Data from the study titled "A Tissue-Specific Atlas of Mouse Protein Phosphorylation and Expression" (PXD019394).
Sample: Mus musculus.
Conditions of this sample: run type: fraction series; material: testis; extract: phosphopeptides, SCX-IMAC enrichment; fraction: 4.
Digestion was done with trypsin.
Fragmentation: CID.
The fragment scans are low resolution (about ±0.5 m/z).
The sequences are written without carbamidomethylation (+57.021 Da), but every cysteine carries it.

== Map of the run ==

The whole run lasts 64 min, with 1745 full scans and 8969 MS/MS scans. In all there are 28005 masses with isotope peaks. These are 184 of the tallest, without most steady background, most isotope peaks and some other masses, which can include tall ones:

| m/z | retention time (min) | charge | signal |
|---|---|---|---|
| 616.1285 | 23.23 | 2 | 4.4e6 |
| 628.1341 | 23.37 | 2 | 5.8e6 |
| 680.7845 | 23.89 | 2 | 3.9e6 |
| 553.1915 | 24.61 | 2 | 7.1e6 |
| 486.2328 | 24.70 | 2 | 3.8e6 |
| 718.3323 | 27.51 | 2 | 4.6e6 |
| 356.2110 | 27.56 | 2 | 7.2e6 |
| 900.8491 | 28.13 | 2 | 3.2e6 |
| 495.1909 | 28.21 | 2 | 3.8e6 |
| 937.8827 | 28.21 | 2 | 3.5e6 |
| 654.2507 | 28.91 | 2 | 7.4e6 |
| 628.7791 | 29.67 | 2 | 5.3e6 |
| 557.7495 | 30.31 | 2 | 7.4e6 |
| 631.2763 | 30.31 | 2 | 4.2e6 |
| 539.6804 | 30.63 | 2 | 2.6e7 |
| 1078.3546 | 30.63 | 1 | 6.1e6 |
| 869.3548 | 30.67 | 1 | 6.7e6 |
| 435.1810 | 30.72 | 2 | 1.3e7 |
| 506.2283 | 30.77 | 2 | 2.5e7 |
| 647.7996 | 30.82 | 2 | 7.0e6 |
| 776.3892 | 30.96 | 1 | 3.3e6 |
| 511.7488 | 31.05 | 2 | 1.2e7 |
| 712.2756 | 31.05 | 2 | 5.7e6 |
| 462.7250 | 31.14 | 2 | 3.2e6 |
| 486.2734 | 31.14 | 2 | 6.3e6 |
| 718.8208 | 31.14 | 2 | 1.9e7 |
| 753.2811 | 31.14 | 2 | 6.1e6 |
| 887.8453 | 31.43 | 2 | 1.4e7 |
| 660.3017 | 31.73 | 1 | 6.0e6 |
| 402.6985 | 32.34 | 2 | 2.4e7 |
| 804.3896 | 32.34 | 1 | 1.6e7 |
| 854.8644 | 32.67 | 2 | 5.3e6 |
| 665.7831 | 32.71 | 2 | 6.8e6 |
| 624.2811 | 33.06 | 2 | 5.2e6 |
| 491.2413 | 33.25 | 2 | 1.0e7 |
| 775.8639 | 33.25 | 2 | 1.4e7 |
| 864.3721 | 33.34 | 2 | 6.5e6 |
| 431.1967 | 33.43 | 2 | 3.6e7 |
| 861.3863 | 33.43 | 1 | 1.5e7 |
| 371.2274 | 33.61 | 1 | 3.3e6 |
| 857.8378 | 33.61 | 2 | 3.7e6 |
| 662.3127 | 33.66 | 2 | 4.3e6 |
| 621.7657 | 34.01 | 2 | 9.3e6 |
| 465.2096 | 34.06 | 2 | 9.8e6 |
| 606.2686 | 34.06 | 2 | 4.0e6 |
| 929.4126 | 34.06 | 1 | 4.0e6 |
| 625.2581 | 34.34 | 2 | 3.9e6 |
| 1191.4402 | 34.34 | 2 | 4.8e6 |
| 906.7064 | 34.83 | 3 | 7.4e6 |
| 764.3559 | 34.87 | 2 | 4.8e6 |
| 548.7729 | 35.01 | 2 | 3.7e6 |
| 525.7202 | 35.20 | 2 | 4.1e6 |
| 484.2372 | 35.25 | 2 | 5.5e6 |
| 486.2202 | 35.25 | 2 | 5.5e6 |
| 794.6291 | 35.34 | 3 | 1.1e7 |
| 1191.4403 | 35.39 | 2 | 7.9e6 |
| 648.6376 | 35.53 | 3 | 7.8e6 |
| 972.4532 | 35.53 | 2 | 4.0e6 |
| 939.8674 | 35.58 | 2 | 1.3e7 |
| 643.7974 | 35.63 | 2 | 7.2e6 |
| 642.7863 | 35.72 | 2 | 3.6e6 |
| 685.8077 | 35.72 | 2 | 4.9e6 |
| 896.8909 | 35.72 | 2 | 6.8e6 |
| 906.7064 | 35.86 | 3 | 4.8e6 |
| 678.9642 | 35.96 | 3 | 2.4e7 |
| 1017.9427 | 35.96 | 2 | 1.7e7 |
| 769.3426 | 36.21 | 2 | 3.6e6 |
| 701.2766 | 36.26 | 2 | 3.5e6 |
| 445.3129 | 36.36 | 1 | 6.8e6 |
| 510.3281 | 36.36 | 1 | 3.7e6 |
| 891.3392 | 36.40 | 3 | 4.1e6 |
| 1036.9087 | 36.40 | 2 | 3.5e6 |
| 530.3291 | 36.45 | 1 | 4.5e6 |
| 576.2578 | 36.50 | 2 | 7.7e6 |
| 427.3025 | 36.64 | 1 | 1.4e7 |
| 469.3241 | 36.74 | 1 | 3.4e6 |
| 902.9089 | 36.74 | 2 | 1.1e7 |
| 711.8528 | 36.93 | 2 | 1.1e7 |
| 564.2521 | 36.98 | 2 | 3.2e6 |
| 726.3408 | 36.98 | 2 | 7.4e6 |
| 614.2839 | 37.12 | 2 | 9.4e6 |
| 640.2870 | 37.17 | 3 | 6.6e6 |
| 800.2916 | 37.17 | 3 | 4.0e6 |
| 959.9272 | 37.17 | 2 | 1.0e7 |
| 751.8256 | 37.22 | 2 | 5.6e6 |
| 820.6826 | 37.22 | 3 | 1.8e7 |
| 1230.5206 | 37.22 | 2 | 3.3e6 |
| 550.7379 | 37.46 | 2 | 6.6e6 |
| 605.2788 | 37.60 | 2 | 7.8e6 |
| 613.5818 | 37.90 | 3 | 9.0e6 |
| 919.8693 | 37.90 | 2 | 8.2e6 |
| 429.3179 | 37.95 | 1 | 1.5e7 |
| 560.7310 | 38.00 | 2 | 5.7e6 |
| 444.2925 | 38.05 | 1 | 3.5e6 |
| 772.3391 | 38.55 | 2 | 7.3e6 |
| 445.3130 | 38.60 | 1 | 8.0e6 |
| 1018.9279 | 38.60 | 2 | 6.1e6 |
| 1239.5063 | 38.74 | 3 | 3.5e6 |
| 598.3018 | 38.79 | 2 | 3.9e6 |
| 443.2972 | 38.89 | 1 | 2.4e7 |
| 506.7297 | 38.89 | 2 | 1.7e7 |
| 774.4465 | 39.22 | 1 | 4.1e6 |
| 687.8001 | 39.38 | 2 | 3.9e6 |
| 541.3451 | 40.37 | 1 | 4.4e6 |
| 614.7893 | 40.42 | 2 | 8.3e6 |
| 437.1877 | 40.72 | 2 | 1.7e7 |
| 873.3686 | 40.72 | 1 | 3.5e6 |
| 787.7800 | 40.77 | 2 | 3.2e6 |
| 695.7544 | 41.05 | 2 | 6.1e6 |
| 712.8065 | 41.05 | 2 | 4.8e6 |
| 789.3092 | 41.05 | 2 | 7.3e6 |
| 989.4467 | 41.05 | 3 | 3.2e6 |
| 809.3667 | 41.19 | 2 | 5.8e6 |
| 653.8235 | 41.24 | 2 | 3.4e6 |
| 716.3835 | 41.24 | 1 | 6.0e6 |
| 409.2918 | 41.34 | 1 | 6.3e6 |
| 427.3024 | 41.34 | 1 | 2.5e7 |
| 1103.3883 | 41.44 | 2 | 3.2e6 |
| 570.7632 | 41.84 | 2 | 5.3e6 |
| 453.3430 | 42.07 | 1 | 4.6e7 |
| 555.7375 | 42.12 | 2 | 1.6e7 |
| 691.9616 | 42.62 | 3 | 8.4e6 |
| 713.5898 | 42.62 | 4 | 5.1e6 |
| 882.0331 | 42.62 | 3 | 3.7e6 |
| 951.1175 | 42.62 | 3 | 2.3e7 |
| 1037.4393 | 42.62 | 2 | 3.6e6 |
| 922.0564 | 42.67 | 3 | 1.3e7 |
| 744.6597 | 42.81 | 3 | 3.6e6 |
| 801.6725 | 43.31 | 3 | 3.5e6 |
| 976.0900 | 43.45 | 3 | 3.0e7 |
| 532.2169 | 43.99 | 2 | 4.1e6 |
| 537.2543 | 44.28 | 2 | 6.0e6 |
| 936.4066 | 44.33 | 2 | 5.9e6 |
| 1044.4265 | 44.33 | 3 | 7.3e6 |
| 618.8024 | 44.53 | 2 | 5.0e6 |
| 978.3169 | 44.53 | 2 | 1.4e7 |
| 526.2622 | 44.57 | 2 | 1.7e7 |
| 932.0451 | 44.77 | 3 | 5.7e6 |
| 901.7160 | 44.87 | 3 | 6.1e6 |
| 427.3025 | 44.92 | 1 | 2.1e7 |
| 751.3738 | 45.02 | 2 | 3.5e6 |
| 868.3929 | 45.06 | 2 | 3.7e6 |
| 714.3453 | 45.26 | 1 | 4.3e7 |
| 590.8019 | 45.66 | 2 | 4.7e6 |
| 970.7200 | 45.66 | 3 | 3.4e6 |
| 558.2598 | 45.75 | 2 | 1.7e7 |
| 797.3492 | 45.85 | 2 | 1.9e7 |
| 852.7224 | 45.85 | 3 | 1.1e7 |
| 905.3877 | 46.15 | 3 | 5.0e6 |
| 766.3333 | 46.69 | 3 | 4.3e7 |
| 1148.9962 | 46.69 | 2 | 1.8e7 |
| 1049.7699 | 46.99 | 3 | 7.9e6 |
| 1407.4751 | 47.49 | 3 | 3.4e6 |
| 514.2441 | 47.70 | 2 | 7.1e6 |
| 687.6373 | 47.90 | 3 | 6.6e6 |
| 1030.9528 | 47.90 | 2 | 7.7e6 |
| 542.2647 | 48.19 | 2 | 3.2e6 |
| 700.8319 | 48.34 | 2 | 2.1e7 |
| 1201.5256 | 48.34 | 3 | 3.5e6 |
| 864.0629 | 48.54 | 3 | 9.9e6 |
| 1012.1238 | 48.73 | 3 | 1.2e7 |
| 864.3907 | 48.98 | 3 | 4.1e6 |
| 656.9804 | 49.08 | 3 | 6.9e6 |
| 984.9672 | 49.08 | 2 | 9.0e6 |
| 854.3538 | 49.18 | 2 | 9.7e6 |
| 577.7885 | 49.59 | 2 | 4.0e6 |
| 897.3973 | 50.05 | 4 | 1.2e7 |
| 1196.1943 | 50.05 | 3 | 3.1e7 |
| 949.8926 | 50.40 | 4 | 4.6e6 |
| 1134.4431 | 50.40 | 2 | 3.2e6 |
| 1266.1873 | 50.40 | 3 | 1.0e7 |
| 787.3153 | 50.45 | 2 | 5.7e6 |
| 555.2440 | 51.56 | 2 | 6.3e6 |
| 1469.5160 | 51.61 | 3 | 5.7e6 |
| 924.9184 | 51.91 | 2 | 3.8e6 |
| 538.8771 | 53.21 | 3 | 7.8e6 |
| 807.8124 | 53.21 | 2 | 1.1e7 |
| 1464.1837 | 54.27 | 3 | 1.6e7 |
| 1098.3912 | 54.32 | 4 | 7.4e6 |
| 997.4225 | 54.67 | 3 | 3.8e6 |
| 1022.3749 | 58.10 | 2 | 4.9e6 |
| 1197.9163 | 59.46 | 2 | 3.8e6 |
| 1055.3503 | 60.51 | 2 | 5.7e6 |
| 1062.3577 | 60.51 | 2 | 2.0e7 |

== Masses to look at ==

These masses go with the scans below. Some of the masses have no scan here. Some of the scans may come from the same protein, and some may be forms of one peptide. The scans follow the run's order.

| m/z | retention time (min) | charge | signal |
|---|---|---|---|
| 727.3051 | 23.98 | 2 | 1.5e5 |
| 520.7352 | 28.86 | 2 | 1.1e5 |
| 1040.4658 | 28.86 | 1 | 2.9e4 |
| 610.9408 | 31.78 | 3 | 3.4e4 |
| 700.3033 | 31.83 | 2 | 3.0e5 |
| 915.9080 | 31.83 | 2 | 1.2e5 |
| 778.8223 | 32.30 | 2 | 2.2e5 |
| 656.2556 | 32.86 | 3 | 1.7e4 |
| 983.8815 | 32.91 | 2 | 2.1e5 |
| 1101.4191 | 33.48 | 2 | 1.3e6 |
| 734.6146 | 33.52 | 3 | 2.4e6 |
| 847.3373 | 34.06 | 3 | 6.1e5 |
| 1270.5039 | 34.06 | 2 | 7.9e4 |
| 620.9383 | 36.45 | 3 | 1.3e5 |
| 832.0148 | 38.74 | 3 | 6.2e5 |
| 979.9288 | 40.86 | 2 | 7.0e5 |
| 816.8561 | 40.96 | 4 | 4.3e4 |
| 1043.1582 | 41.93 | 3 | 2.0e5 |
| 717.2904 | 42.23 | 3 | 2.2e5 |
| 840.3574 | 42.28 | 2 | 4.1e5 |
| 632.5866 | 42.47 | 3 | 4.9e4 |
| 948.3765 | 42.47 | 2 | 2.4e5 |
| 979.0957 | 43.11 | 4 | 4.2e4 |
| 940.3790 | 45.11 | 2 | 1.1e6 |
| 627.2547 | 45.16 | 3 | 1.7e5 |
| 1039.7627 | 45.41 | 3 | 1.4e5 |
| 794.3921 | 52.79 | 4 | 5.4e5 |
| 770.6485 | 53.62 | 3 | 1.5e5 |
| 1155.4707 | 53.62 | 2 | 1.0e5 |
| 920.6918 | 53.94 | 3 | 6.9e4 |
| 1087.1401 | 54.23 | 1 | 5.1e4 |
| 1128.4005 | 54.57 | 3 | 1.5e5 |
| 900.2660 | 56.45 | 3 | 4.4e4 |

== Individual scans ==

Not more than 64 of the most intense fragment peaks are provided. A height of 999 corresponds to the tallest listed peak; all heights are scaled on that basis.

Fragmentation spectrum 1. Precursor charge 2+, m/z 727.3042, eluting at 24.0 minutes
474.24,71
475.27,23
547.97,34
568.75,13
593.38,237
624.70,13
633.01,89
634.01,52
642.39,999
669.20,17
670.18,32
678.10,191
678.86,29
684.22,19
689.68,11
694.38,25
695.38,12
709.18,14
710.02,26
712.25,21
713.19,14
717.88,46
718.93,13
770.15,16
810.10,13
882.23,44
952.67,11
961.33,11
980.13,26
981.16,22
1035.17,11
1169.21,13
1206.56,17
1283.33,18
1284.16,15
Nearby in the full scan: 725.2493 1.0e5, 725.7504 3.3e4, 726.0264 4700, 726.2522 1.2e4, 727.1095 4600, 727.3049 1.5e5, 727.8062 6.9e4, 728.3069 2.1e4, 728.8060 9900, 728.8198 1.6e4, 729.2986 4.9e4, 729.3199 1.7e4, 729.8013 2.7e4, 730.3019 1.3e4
Top candidate: VAPQQCS(ph)EPETK (prob. 98%)
Source protein: Rab-like protein 6 (Rabl6, Q5U3K5)
Assigned peaks:
y4 474.24
y4 isotope 475.27
y10-98^2+ or y9^2+ 593.38
y10-18^2+ 633.01
y10^2+ 642.39
b8-98 882.23
b8 980.13

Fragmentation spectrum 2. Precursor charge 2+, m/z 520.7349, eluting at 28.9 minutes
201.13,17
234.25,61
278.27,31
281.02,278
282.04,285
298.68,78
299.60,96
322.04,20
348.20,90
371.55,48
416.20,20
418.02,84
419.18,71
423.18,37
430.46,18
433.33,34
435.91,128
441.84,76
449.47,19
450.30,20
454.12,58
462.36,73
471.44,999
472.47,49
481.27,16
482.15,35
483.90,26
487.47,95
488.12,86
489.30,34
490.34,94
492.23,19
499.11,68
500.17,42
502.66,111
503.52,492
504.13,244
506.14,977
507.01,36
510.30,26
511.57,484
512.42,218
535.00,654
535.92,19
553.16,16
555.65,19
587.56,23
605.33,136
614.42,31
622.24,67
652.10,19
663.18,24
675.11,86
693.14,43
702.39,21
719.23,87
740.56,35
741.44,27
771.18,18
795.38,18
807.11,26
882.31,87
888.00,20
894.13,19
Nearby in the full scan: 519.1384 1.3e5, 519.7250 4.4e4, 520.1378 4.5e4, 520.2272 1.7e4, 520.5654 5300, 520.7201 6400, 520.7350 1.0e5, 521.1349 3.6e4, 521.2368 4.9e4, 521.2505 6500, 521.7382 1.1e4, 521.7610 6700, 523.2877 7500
Top candidate: (carb)-DYNVSANSK (prob. 90%)
Source protein: L-lactate dehydrogenase C chain (Ldhc, P00342)
Assigned peaks:
y3 348.20
b3-18 418.02
b3 435.91
y8^2+ 441.84
y5-18 488.12
y5-18 isotope 489.30
y5 506.14
y5 isotope 507.01
prec-18^2+ 511.57
b4 535.00
b4 isotope 535.92
y6 605.33
b5 622.24
b6-18 675.11
b6 693.14
y7 719.23
b7 807.11
y8 882.31

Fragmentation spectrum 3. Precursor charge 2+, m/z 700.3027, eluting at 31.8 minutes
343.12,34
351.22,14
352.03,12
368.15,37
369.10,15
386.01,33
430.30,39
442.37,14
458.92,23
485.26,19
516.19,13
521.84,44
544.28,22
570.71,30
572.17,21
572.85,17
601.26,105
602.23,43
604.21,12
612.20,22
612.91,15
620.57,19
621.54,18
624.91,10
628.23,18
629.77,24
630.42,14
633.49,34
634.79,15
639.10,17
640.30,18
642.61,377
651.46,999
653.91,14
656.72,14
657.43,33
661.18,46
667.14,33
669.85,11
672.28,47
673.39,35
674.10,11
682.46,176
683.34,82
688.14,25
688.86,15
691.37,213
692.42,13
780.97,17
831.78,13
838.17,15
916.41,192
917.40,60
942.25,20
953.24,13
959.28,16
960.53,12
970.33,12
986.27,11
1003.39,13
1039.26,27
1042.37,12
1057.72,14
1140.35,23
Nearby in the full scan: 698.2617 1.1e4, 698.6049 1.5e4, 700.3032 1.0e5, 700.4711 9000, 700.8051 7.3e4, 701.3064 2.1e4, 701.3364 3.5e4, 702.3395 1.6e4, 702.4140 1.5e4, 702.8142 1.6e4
Top candidate: TGTGS(ph)PFAGNSPAR (prob. 98%)
Source protein: Zinc finger CCCH domain-containing protein 4 (Zc3h4, Q6ZPZ3)
Assigned peaks:
y3 343.12
b5-98 386.01
y4 430.30
y9^2+ 458.92
y11-98^2+ 521.84
y5 544.28
y11^2+ 570.71
y12-98^2+ 572.17
y6 601.26
y6 isotope 602.23
y12-18^2+ 612.20
prec-98^2+ 651.46
y7 672.28
prec-18^2+ 691.37
y9 916.41
y9 isotope 917.40
a10 942.25
b11-18 1039.26
y11 1140.35

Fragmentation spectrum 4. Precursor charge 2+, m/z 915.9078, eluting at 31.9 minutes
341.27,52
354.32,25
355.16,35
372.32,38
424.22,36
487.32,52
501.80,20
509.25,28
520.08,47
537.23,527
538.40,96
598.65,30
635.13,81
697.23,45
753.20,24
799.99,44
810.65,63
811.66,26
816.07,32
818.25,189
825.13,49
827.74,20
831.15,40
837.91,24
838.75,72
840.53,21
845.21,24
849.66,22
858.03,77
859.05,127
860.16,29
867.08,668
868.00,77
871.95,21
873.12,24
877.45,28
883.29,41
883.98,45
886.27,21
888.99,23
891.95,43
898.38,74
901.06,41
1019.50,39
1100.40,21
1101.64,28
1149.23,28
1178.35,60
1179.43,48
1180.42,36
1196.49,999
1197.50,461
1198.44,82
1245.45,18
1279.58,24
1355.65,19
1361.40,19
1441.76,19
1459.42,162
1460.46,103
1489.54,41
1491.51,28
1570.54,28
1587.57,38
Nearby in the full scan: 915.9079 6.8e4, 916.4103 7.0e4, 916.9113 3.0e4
Top candidate: LPENT(ph)PPCQQVDQPK (prob. 99%)
Source protein: mRNA cap guanine-N(7) methyltransferase (Rnmt, Q9D0L8)
Assigned peaks:
y3-17 355.16
y3 372.32
y4 487.32
y8^2+ 501.80
b5-98 537.23
b5-98 isotope 538.40
b5 635.13
y14^2+ 859.05
prec-98^2+ 867.08
b9-98 1019.50
b9-17 1100.40
y10-18 1178.35
y10 1196.49
y10 isotope 1197.50
b10 1245.45
y11-98 1279.58
b12-98 1361.40
b12 1459.42
b12 isotope 1460.46
b13-98 1489.54
y12 1491.51
b13-17 1570.54
b13 1587.57

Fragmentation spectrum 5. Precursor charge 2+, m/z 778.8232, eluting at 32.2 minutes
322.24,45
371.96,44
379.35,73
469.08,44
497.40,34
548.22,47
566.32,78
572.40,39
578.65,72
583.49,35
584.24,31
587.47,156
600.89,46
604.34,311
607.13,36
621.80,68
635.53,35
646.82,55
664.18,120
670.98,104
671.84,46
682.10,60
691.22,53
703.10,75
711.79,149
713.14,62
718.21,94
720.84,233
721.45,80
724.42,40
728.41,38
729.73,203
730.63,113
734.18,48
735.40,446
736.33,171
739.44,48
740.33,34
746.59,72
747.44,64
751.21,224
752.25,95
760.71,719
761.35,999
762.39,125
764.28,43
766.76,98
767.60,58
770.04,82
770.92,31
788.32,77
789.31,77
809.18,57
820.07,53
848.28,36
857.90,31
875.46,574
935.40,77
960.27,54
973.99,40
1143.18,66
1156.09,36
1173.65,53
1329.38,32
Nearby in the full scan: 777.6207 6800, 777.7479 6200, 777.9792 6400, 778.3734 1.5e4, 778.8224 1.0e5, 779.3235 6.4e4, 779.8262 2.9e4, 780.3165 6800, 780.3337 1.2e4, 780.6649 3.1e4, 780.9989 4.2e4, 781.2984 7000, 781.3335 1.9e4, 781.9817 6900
Top candidate: ESS(ph)PSNSPSPQGFR (prob. 90%) or ES(ph)SPSNSPSPQGFR (prob. 5%)
The doubt is over which residue is modified.
Source protein: Rab11 family-interacting protein 1 (Rab11fip1, Q9D620)
Assigned peaks (first sequence):
y2 322.24
y3 379.35
y11^2+ 587.47
y5 604.34
b6-18 664.18
y12^2+ 670.98
b6 682.10
y6 691.22
prec-98^2+ 729.73
b7-18 751.21
prec-18^2+ 770.04
y7 788.32
b8-18 848.28
y8 875.46
b9-18 935.40
y11 1173.65

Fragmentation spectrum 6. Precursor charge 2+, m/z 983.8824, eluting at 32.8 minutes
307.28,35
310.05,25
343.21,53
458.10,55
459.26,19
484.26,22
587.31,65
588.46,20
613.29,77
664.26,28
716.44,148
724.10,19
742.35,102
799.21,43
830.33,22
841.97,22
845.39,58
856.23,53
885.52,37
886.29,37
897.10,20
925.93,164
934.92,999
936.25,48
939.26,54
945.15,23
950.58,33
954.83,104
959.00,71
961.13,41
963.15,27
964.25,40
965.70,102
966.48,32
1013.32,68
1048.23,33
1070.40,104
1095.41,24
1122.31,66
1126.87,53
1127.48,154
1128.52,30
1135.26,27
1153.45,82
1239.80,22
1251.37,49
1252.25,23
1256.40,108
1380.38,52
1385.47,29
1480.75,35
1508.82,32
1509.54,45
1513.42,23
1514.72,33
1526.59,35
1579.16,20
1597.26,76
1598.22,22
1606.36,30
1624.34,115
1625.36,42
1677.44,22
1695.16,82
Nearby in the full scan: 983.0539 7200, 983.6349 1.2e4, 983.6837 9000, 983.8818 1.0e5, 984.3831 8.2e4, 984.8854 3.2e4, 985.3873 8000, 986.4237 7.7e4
Top candidate: GVES(ph)EEEGGPAEEEDAPR (prob. 99%)
Source protein: DNA polymerase iota (Poli, G8DM25)
Assigned peaks:
y3 343.21
y4 458.10
y4 isotope 459.26
b5-98 484.26
y5 587.31
y5 isotope 588.46
b6-98 613.29
y6 716.44
b7-98 742.35
b8-98 799.21
y7 845.39
b9-98 856.23
b8 897.10
prec-98^2+ 934.92
b9-18 936.25
y9 1013.32
y10 1070.40
b11 1122.31
y11 1127.48
y11 isotope 1128.52
b12-98 1153.45
b12 1251.37
b12 isotope 1252.25
y12 1256.40
b13 1380.38
y13 1385.47
b14 1509.54
y14 1514.72
b15-98 1526.59
b15-18 1606.36
b15 1624.34
b15 isotope 1625.36
b16-18 1677.44

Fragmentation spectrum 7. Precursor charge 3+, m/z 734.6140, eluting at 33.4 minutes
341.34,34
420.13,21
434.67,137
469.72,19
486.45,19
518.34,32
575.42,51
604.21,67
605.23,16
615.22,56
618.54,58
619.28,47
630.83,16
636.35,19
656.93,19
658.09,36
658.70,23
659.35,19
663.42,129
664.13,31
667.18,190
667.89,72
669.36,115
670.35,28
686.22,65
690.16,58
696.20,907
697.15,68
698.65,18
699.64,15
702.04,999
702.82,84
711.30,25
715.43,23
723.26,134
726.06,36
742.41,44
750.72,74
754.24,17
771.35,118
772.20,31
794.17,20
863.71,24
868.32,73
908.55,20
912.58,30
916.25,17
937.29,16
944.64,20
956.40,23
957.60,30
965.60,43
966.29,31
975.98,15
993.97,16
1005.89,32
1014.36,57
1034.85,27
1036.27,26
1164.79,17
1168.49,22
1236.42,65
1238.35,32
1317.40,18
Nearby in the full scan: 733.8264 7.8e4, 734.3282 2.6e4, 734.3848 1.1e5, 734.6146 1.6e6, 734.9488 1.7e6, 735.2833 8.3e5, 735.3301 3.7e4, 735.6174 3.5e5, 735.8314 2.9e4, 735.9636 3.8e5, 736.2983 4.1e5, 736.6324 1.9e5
Top candidate: SEIRES(ph)S(ph)PSNSPS(ph)PQGFR (prob. 35%) or SEIRESSPS(ph)NS(ph)PS(ph)PQGFR (prob. 35%) or SEIRESS(ph)PSNS(ph)PS(ph)PQGFR (prob. 10%) or SEIRESS(ph)PS(ph)NSPS(ph)PQGFR (prob. 5%)
The doubt is over which residue is modified.
Source protein: Rab11 family-interacting protein 1 (Rab11fip1, Q9D620)
Assigned peaks (first sequence):
y7^2+ 434.67
b9-98^2+ 518.34
b10-98^2+ 575.42
y5 604.21
y5 isotope 605.23
b5 615.22
b12-98^2+ 667.18
prec-98^3+ 702.04
b13-98^2+ 750.72
y6 771.35
y6 isotope 772.20
y7 868.32
b17-98^2+ 965.60
b17^2+ 1014.36

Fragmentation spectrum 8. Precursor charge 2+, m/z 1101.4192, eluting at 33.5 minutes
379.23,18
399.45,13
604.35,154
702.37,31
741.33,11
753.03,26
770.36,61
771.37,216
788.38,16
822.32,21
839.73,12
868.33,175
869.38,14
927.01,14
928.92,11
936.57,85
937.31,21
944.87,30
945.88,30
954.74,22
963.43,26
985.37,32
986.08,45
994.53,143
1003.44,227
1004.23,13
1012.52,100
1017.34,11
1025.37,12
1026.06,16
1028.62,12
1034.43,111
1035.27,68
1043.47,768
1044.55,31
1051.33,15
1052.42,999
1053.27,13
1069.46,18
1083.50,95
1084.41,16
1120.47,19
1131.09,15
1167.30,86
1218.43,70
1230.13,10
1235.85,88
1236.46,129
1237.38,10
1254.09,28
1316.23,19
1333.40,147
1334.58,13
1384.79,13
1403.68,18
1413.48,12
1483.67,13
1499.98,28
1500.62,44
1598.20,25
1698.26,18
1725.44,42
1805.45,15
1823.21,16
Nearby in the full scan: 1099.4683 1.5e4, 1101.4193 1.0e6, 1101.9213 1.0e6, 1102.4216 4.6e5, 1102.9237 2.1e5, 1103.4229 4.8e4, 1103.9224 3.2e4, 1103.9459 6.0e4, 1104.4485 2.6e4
Top candidate: SEIRESSPS(ph)NS(ph)PS(ph)PQGFR (prob. 60%) or SEIRESS(ph)PSNS(ph)PS(ph)PQGFR (prob. 25%)
The doubt is over which residue is modified.
Source protein: Rab11 family-interacting protein 1 (Rab11fip1, Q9D620)
Assigned peaks (first sequence):
y5 604.35
b6 702.37
y7-98 770.36
y6 or b7-18 771.37
y7 868.33
y8-98 937.31
prec-98^2+ 1052.42
b10-98 1069.46
b10 1167.30
y10-98 1218.43
b11-98 1236.46
b11-98 isotope 1237.38
b12-98 1333.40
b15-98 1725.44

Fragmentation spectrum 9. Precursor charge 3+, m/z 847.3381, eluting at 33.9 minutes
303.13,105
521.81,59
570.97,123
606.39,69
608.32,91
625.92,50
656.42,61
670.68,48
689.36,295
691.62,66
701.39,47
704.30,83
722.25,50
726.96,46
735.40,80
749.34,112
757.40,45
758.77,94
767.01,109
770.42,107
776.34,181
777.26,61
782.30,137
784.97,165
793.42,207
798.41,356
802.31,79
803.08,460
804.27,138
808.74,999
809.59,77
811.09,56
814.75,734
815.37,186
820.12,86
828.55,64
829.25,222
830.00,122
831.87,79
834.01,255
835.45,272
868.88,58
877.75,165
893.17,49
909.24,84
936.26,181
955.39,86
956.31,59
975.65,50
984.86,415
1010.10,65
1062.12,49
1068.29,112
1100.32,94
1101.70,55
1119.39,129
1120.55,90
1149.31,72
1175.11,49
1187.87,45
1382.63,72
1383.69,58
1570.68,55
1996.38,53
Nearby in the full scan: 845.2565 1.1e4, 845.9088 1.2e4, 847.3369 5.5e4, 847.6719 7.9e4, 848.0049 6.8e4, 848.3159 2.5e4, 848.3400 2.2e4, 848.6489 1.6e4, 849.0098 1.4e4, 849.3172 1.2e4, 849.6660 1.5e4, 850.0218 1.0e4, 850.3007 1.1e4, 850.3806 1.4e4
Top candidate: ELYS(ph)PSGERDDAGQVS(ph)PSSDQR (prob. 90%)
Source protein: Synemin (Synm, Q70IV5)
Assigned peaks:
y2 303.13
y10-98^2+ 521.81
y10^2+ 570.97
y11^2+ 606.39
b11-18^2+ 656.42
y6 689.36
b6 757.40
y20^3+ 767.01
b14^2+ 793.42
y21-18^3+ 798.41
prec-98^3+ 814.75
b15-18^2+ 834.01
b16-98^2+ 877.75
y17^2+ 936.26
y8 955.39
y8 isotope 956.31
y18^2+ 984.86
b19^2+ 1062.12
y19^2+ 1068.29
b20^2+ 1119.39
y20^2+ 1149.31
b12-18 1382.63
b12-18 isotope 1383.69

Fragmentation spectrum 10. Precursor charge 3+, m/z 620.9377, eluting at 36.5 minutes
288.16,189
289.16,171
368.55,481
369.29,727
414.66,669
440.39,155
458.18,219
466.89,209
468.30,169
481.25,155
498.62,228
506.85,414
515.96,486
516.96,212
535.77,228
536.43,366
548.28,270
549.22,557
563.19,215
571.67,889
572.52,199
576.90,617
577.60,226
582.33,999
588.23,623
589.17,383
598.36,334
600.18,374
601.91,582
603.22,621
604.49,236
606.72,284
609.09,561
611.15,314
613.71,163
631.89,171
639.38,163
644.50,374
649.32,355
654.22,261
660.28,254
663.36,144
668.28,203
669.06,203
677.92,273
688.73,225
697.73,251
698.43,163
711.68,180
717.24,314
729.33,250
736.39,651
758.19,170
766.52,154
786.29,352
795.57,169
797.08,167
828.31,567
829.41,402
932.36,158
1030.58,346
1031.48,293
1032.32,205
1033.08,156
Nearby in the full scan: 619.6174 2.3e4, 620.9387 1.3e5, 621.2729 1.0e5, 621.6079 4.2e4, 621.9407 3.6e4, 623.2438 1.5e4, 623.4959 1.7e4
Top candidate: none found

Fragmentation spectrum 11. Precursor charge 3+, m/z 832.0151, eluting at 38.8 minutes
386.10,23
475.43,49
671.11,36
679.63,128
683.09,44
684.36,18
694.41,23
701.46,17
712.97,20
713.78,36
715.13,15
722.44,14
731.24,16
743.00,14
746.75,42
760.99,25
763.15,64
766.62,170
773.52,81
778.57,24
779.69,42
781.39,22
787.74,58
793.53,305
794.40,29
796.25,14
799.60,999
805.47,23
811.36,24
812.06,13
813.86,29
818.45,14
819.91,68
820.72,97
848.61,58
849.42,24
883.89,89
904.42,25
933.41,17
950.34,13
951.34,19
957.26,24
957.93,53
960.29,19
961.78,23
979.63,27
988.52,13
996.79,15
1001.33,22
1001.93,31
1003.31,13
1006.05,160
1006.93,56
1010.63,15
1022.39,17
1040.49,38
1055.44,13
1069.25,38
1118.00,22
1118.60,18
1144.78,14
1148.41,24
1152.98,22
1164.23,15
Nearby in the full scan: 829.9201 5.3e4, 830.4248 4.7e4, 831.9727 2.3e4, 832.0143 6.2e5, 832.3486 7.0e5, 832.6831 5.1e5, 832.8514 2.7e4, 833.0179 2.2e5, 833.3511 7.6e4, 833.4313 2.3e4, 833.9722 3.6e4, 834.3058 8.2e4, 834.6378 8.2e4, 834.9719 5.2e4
Top candidate: TGTGS(ph)PFAGNS(ph)PAREGEQDAGSLK (prob. 95%)
Source protein: Zinc finger CCCH domain-containing protein 4 (Zc3h4, Q6ZPZ3)
Assigned peaks:
y5 475.43
y13^2+ 679.63
y22-18^3+ 773.52
b8-18 781.39
prec-98^3+ 799.60
y15^2+ 819.91
y16^2+ 848.61
y17^2+ 883.89
y9 904.42
y19^2+ 1006.05
y20-98^2+ 1040.49

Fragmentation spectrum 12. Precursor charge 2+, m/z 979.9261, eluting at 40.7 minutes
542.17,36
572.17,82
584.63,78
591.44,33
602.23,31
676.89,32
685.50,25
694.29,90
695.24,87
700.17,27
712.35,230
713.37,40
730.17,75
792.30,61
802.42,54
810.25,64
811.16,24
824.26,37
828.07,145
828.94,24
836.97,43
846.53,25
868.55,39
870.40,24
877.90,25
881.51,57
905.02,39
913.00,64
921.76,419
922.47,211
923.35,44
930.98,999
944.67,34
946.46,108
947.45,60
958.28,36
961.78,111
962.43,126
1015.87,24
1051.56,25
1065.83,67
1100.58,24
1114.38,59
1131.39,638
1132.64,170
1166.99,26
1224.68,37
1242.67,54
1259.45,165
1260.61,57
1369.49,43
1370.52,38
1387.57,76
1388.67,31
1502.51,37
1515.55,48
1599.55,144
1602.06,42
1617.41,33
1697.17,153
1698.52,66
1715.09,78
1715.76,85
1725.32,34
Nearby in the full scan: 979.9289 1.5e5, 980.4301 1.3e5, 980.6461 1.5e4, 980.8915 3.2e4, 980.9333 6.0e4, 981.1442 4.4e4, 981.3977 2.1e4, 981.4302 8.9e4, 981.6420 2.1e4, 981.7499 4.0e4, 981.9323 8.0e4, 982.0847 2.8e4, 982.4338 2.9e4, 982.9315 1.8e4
Top candidate: TSS(ph)TDQQPNQSNFSLPK (prob. 65%) or TS(ph)STDQQPNQSNFSLPK (prob. 25%) or T(ph)SSTDQQPNQSNFSLPK (prob. 5%)
The doubt is over which residue is modified.
Source protein: Rab11 family-interacting protein 1 (Rab11fip1, Q9D620)
Assigned peaks (first sequence):
b5 572.17
b6-98 602.23
y12^2+ 694.29
b6 700.17
b7-98 730.17
y7 792.30
y14^2+ 802.42
b7-18 810.25
b7 828.07
b7 isotope 828.94
prec-98^2+ 930.98
y10-17 1114.38
y10 1131.39
y11 1259.45
y11 isotope 1260.61
y12-18 1369.49
y12 1387.57
y12 isotope 1388.67
y13 1502.51
b13 1515.55
b15-98 1617.41
b15-17 1698.52
b15 1715.76

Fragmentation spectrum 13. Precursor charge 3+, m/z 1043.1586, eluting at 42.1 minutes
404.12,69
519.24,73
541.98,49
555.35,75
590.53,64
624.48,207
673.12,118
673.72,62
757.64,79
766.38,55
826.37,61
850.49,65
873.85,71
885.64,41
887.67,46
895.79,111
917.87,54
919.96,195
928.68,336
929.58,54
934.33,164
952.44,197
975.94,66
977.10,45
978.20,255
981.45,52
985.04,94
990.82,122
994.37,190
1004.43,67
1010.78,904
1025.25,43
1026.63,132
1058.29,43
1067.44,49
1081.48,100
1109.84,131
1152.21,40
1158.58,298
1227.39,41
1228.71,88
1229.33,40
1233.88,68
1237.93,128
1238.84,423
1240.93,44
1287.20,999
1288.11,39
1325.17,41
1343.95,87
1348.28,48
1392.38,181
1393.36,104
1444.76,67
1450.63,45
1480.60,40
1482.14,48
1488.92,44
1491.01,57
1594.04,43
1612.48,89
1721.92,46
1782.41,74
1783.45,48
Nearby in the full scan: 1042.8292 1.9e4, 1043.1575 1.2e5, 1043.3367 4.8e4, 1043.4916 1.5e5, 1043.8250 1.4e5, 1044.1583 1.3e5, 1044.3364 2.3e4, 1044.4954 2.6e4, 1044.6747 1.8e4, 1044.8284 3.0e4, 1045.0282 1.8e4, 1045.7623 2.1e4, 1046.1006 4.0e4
Top candidate: VSSAPIPCPS(ph)PSPAPSAVPS(ph)PPKNVAAEQK (prob. 95%)
Source protein: BAG family molecular chaperone regulator 3 (Bag3, Q9JLV1)
Assigned peaks:
y3 404.12
b6 555.35
y12^2+ 673.12
y16^2+ 850.49
y26^3+ 928.68
y18^2+ 934.33
y27^3+ 952.44
y19^2+ or b10-98 978.20
prec-98^3+ 1010.78
y20^2+ 1026.63
b10-18 1058.29
y10 1081.48
y21^2+ or y22-98^2+ 1109.84
y22^2+ 1158.58
y23^2+ 1238.84
y24^2+ 1287.20
y25^2+ 1343.95
y26^2+ 1392.38
y13 1444.76
b29-18^2+ 1482.14
b29^2+ 1491.01
b16 1612.48

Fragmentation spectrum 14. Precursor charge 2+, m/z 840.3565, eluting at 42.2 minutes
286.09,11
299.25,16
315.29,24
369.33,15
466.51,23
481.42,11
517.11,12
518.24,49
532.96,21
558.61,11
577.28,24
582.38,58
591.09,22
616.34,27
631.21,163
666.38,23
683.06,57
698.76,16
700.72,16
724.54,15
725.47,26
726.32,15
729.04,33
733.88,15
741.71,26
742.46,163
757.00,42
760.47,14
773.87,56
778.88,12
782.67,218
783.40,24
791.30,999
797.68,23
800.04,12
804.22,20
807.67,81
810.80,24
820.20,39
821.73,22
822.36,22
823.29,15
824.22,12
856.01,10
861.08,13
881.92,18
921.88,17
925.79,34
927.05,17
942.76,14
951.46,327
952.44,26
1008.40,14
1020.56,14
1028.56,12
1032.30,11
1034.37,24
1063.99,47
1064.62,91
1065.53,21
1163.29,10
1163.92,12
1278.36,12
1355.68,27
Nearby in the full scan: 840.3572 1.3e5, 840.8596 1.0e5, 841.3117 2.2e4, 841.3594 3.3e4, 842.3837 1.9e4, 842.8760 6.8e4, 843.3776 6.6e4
Top candidate: S(ph)FSDVLPES(ph)PKSAR (prob. 85%) or S(ph)FSDVLPESPKS(ph)AR (prob. 10%)
The doubt is over which residue is modified.
Source protein: GTPase-activating Rap/Ran-GAP domain-like protein 3 (Garnl3, Q3V0G7)
Assigned peaks (first sequence):
b5-98 518.24
y9^2+ 532.96
y10^2+ 582.38
y11-98^2+ 591.09
b5 616.34
b6-98 or y11-18^2+ 631.21
y6 725.47
y6 isotope 726.32
y13^2+ 757.00
prec-98^2+ 791.30
y8 951.46
y8 isotope 952.44
y9 1064.62

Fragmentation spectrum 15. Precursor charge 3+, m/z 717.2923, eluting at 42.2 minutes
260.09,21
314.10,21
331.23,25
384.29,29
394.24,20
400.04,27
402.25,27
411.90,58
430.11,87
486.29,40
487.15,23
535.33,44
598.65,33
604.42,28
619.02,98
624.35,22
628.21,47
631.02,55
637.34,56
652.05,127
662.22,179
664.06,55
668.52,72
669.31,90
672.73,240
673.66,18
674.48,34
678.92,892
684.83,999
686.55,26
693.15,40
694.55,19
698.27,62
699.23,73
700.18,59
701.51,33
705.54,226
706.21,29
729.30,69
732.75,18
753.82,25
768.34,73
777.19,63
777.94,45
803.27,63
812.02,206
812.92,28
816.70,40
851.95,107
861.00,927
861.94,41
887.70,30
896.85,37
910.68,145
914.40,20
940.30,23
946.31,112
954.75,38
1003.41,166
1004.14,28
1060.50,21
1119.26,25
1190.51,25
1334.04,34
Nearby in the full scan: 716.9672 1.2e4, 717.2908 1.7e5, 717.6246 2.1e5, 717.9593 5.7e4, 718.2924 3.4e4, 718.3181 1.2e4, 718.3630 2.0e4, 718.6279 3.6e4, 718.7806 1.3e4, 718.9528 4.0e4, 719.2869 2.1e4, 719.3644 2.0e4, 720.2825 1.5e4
Top candidate: GSDAVS(ph)ETSS(ph)VSHIEDLEK (prob. 45%) or GSDAVS(ph)ETSSVS(ph)HIEDLEK (prob. 10%) or GSDAVS(ph)ETS(ph)SVSHIEDLEK (prob. 10%) or GSDAVSET(ph)SS(ph)VSHIEDLEK (prob. 10%)
The doubt is over which residue is modified.
Source protein: Pyridoxal-dependent decarboxylase domain-containing protein 1 (Pdxdc1, Q99K01), if the peptide is right
Assigned peaks (first sequence):
b3 260.09
b4 331.23
b5 430.11
y9^2+ 535.33
y10^2+ 619.02
b7-98 628.21
y11^2+ 662.22
y12-98^2+ 664.06
y17^3+ 669.31
prec-98^3+ 684.83
y14-98^2+ 812.02
y14-18^2+ 851.95
y14^2+ 861.00
y16-98^2+ 896.85
y15^2+ 910.68
b9 914.40
y16^2+ 946.31
y17^2+ 1003.41

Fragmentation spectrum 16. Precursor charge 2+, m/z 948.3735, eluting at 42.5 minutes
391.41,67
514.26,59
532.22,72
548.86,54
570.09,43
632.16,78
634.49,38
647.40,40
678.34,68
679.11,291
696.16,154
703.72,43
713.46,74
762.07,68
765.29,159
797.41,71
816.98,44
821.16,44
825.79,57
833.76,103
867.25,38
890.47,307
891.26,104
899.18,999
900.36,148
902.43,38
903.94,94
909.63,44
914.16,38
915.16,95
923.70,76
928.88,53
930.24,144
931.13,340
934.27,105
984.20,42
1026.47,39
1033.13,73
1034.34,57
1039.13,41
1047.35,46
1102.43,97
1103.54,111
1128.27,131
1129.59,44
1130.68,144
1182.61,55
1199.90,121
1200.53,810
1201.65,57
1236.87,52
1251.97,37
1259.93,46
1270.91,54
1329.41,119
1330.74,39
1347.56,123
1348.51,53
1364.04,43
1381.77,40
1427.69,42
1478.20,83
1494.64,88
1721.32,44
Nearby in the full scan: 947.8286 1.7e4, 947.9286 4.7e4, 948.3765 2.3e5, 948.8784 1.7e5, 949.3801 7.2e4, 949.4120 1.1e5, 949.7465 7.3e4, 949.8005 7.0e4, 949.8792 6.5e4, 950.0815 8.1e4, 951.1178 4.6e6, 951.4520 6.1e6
Top candidate: MNGVM(ox)FPGNS(ph)PNYTDR (prob. 90%) or M(ox)NGVMFPGNS(ph)PNYTDR (prob. 5%)
The doubt is over which residue is modified.
Source protein: Serine/threonine-protein phosphatase 4 regulatory subunit 2 (Ppp4r2, Q0VGB7)
Assigned peaks (first sequence):
y3 391.41
b5-17 532.22
b6-18 678.34
b6-17 679.11
b6 696.16
y6 or a7 765.29
y13^2+ 797.41
y14^2+ 825.79
prec-98^2+ 899.18
y10-98 1102.43
y9 1103.54
b11-98 1130.68
y10-18 1182.61
y10 1200.53
y10 isotope 1201.65
y11 1347.56
y11 isotope 1348.51
y12 1494.64

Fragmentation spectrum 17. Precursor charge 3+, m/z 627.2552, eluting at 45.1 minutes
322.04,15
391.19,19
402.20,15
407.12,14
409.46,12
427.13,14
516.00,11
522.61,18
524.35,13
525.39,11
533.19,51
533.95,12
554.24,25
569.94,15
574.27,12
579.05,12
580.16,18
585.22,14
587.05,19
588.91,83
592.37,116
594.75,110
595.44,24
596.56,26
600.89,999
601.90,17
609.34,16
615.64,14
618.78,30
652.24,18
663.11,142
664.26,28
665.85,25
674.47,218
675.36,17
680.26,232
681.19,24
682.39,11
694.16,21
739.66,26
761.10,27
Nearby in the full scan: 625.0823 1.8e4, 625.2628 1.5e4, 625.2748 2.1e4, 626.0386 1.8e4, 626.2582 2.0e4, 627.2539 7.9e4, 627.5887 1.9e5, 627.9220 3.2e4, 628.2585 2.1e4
Top candidate: MNGVMFPGNS(ph)PNYTDR (prob. 85%)
Source protein: Serine/threonine-protein phosphatase 4 regulatory subunit 2 (Ppp4r2, Q0VGB7)
Assigned peaks:
b5 533.19
y4 554.24
prec-98^3+ 594.75
y10^2+ 600.89
b6-17 663.11
b6-17 isotope 664.26
y11^2+ 674.47
b6 680.26
b6 isotope 681.19
y12^2+ 739.66

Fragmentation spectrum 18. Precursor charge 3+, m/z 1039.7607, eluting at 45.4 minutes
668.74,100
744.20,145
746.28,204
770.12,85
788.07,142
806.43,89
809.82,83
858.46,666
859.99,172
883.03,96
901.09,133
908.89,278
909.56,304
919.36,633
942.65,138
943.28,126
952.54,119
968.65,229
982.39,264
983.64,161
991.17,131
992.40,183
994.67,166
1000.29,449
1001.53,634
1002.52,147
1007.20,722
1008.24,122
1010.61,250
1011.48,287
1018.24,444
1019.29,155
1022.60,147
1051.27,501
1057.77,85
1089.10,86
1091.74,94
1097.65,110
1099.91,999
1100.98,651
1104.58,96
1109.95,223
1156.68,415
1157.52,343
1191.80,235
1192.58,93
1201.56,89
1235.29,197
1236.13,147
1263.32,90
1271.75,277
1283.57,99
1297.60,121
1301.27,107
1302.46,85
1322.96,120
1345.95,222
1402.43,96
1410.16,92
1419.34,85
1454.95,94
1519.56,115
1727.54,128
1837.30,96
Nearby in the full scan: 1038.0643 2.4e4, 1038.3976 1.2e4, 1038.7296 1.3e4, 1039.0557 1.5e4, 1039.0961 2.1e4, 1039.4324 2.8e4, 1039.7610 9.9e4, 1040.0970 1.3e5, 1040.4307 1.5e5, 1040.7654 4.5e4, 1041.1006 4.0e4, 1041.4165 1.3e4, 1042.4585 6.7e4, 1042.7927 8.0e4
Top candidate: DSASDTASAIVPSVTPS(ph)VDSDDES(ph)FSKDK (prob. 20%) or DSASDTASAIVPSVTPS(ph)VDSDDESFS(ph)KDK (prob. 20%) or DSASDTASAIVPSVTPS(ph)VDS(ph)DDESFSKDK (prob. 15%) or DSASDTASAIVPSVT(ph)PS(ph)VDSDDESFSKDK (prob. 10%)
The doubt is over which residue is modified.
Source protein: Rab11 family-interacting protein 1 (Rab11fip1, Q9D620), if the peptide is right
Assigned peaks (first sequence):
b9 806.43
y13^2+ or y14-98^2+ 809.82
y14^2+ 858.46
y15-98^2+ 859.99
y15^2+ 908.89
b10 919.36
y28^3+ or y18-98^2+ 1001.53
prec-98^3+ 1007.20
b11 or y8-17 1018.24
y19-98^2+ 1051.27
y19^2+ or b22^2+ 1099.91
y20^2+ 1156.68
b14-18 1283.57

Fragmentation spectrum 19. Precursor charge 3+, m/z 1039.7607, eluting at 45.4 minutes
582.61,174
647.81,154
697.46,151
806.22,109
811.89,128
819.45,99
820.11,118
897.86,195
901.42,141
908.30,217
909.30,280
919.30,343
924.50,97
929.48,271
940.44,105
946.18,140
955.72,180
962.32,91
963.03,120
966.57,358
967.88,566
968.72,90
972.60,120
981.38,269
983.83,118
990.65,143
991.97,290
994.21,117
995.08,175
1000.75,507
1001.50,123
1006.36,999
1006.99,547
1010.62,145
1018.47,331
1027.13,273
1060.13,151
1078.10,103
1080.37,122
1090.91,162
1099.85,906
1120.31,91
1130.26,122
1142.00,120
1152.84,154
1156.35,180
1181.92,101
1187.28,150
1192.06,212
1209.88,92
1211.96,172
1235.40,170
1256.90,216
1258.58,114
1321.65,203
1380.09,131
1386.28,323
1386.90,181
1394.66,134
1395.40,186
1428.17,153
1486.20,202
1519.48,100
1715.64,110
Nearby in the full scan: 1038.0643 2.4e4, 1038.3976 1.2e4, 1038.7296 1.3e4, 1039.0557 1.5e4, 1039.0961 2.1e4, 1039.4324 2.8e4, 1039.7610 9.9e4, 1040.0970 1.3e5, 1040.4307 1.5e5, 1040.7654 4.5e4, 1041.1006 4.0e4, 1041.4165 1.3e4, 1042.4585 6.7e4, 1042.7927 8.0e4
Top candidate: DSASDTASAIVPS(ph)VT(ph)PSVDSDDESFSKDK (prob. 25%) or DSASDTASAIVPSVT(ph)PS(ph)VDSDDESFSKDK (prob. 10%) or DSASDTASAIVPSVT(ph)PSVDSDDESFS(ph)KDK (prob. 5%) or DSASDTASAIVPSVT(ph)PSVDSDDES(ph)FSKDK (prob. 5%)
The doubt is over which residue is modified.
Source protein: Rab11 family-interacting protein 1 (Rab11fip1, Q9D620), if the peptide is right
Assigned peaks (first sequence):
b9 806.22
y15-98^2+ 820.11
b10-18 901.42
b10 919.30
b19^2+ 981.38
prec-98^3+ 1006.99
b11 1018.47
b22-98^2+ or y19-18^2+ 1090.91
y19^2+ 1099.85
y20^2+ 1156.35
y21^2+ 1192.06
y22^2+ 1235.40
b28^2+ 1486.20

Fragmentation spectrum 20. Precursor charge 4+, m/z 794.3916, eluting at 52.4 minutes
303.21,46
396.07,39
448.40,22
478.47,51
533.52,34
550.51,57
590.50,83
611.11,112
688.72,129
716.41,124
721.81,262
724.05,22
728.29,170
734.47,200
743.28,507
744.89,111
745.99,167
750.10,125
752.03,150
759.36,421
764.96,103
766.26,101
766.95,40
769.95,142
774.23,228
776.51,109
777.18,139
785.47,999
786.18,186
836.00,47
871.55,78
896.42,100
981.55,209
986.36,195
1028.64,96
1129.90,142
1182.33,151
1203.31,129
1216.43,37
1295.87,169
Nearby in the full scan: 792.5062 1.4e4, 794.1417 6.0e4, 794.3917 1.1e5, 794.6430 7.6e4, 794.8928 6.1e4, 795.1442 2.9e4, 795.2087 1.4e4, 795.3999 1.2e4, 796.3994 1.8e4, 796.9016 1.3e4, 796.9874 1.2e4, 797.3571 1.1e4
Top candidate: no reliable match

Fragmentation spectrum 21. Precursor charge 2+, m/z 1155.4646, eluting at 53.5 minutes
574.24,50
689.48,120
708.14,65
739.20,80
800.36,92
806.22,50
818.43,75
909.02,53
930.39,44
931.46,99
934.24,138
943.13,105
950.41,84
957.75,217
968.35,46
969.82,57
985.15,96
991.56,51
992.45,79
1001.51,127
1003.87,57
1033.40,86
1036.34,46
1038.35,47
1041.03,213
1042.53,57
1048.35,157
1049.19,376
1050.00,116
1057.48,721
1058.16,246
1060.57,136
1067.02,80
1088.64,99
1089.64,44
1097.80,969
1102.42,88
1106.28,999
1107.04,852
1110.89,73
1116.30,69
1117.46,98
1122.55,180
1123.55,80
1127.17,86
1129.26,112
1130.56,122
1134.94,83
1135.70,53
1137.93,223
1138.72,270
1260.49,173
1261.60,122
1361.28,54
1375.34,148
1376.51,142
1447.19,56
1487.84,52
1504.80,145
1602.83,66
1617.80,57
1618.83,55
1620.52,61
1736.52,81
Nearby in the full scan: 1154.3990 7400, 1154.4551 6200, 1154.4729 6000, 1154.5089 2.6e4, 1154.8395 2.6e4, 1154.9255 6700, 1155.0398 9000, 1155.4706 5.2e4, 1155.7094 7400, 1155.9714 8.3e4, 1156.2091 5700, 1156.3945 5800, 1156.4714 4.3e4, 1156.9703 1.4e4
Top candidate: NDS(ph)S(ph)ELEDLSELEDLKDAK (prob. 99%)
Source protein: SWI/SNF-related matrix-associated actin-dependent regulator of chromatin subfamily A containing DEAD/H box 1 (Smarcad1, Q04692)
Assigned peaks:
y6 689.48
b6-98 708.14
y7-18 or y14-18^2+ 800.36
b6 806.22
y7 818.43
y8 931.46
y16^2+ 957.75
b18-98^2+ or b8-17 1033.40
y17^2+ 1041.03
y9-18 1042.53
y18-98^2+ 1049.19
y9 1060.57
prec-98^2+ 1106.28
y10-17 1130.56
y11 1260.49
y11 isotope 1261.60
b11-18 1361.28
y13 1504.80
y14 1617.80
y14 isotope 1618.83
b14 1736.52

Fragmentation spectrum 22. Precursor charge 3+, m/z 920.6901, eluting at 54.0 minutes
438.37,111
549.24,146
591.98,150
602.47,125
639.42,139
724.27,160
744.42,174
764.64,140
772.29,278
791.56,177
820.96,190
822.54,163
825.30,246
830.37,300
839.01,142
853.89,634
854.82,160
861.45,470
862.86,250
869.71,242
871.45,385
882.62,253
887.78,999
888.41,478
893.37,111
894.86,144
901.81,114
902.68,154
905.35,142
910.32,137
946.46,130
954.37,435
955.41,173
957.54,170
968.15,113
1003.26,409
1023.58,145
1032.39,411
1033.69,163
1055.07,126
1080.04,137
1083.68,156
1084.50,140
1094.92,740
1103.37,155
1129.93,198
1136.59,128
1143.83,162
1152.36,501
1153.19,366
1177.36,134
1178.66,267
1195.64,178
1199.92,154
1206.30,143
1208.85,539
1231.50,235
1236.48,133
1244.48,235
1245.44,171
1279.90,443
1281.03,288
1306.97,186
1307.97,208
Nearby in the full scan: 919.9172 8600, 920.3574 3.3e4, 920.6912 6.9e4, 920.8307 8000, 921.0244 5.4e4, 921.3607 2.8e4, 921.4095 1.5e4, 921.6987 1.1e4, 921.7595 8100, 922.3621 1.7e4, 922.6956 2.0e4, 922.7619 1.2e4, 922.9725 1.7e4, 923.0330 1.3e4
Top candidate: none found

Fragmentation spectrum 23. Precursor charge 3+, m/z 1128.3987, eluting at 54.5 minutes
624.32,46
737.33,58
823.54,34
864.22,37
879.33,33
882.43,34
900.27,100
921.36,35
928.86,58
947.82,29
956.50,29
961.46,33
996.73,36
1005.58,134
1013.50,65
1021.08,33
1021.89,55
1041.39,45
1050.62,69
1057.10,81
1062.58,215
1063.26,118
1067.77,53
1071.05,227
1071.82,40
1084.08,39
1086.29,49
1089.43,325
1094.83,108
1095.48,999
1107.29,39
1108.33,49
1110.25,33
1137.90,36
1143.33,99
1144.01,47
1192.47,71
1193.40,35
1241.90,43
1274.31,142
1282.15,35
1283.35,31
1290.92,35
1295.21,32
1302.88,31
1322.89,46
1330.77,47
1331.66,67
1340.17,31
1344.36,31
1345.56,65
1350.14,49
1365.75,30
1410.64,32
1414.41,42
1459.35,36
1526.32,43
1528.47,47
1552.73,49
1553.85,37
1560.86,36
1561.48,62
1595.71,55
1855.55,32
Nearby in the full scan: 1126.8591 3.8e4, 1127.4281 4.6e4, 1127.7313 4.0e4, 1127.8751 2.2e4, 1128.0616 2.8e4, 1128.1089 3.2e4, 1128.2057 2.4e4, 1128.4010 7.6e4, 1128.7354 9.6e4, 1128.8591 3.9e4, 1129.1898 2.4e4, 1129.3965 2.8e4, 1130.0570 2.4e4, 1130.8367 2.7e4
Top candidate: MEGM(ox)DDDAEDRMS(ph)YLT(ph)AMGADYLSCDSR with an M+2 precursor (prob. 70%) or MEGM(ox)DDDAEDRMS(ph)Y(ph)LTAMGADYLSCDSR with an M+2 precursor (prob. 15%) or MEGM(ox)DDDAEDRMSY(ph)LT(ph)AMGADYLSCDSR with an M+2 precursor (prob. 10%)
The doubt is over which residue is modified.
Source protein: Tight junction protein 2 (Tjp2, Q9Z0U1)
Assigned peaks (first sequence):
y5 624.32
y6 737.33
b15-98^2+ 879.33
y7 900.27
b17-98^2+ 1005.58
b18-98^2+ 1071.05
y9 1086.29
prec-98^3+ 1095.48
b10-18 1107.29
y10 1143.33
b21-98^2+ 1192.47
y11 1274.31
b22^2+ 1322.89
y12 1345.56
y13 1526.32
b15 1855.55

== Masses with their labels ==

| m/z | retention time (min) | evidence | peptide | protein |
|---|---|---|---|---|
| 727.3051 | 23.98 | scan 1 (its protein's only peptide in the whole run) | VAPQQCS(ph)EPETK | Rabl6 (rests on one peptide) |
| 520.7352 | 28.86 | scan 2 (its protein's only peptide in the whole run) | (carb)-DYNVSANSK | Ldhc (rests on one peptide) |
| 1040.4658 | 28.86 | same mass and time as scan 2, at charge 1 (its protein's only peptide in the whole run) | (carb)-DYNVSANSK | Ldhc (rests on one peptide) |
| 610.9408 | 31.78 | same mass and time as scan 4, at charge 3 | LPENT(ph)PPCQQVDQPK | Rnmt |
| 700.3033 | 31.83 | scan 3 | TGTGS(ph)PFAGNSPAR | Zc3h4 |
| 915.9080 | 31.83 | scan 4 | LPENT(ph)PPCQQVDQPK | Rnmt |
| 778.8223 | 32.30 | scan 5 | ESS(ph)PSNSPSPQGFR (site uncertain) | Rab11fip1 |
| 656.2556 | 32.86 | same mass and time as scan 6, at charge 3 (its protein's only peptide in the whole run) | GVES(ph)EEEGGPAEEEDAPR | Poli (rests on one peptide) |
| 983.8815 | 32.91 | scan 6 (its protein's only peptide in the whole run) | GVES(ph)EEEGGPAEEEDAPR | Poli (rests on one peptide) |
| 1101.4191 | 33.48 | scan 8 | SEIRESSPS(ph)NS(ph)PS(ph)PQGFR (site uncertain) | Rab11fip1 |
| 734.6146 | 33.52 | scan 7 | SEIRES(ph)S(ph)PSNSPS(ph)PQGFR (site uncertain) | Rab11fip1 |
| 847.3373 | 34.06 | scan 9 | ELYS(ph)PSGERDDAGQVS(ph)PSSDQR | Synm |
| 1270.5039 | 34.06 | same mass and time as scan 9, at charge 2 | ELYS(ph)PSGERDDAGQVS(ph)PSSDQR | Synm |
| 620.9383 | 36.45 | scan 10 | unknown | - |
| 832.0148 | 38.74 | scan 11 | TGTGS(ph)PFAGNS(ph)PAREGEQDAGSLK | Zc3h4 |
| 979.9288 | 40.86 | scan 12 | TSS(ph)TDQQPNQSNFSLPK (site uncertain) | Rab11fip1 |
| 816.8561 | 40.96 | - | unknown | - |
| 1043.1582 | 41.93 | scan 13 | VSSAPIPCPS(ph)PSPAPSAVPS(ph)PPKNVAAEQK | Bag3 |
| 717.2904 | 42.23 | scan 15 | GSDAVS(ph)ETSS(ph)VSHIEDLEK (only a guess) | Pdxdc1, if the peptide is right |
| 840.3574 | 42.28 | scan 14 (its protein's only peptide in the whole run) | S(ph)FSDVLPES(ph)PKSAR (site uncertain) | Garnl3 (rests on one peptide) |
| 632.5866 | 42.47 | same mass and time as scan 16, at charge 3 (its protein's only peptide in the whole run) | MNGVM(ox)FPGNS(ph)PNYTDR (site uncertain) | Ppp4r2 (rests on one peptide) |
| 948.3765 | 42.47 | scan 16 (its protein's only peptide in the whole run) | MNGVM(ox)FPGNS(ph)PNYTDR (site uncertain) | Ppp4r2 (rests on one peptide) |
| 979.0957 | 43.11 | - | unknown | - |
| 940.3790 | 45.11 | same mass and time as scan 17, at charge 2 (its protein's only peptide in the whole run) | MNGVMFPGNS(ph)PNYTDR | Ppp4r2 (rests on one peptide) |
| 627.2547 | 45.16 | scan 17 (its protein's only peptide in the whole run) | MNGVMFPGNS(ph)PNYTDR | Ppp4r2 (rests on one peptide) |
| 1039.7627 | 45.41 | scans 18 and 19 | DSASDTASAIVPS(ph)VT(ph)PSVDSDDESFSKDK (only a guess) | Rab11fip1, if the peptide is right |
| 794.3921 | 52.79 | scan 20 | unknown | - |
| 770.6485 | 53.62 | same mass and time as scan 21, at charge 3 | NDS(ph)S(ph)ELEDLSELEDLKDAK | Smarcad1 |
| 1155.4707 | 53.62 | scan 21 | NDS(ph)S(ph)ELEDLSELEDLKDAK | Smarcad1 |
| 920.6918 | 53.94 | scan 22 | unknown | - |
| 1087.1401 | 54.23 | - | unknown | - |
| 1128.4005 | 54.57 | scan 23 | MEGM(ox)DDDAEDRMS(ph)YLT(ph)AMGADYLSCDSR with an M+2 precursor (site uncertain) | Tjp2 |
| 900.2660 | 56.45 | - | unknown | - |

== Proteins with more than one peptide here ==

- Scans 3 and 11: 2 peptides of Zinc finger CCCH domain-containing protein 4 (Zc3h4, Q6ZPZ3). These scans cover residues 1266-1289 of its 1304 residues.
- Scans 5, 7, 8 and 12: 3 peptides of Rab11 family-interacting protein 1 (Rab11fip1, Q9D620). These scans cover residues 280-296 and 334-351 of its 645 residues. Scans 18 and 19 may belong here too.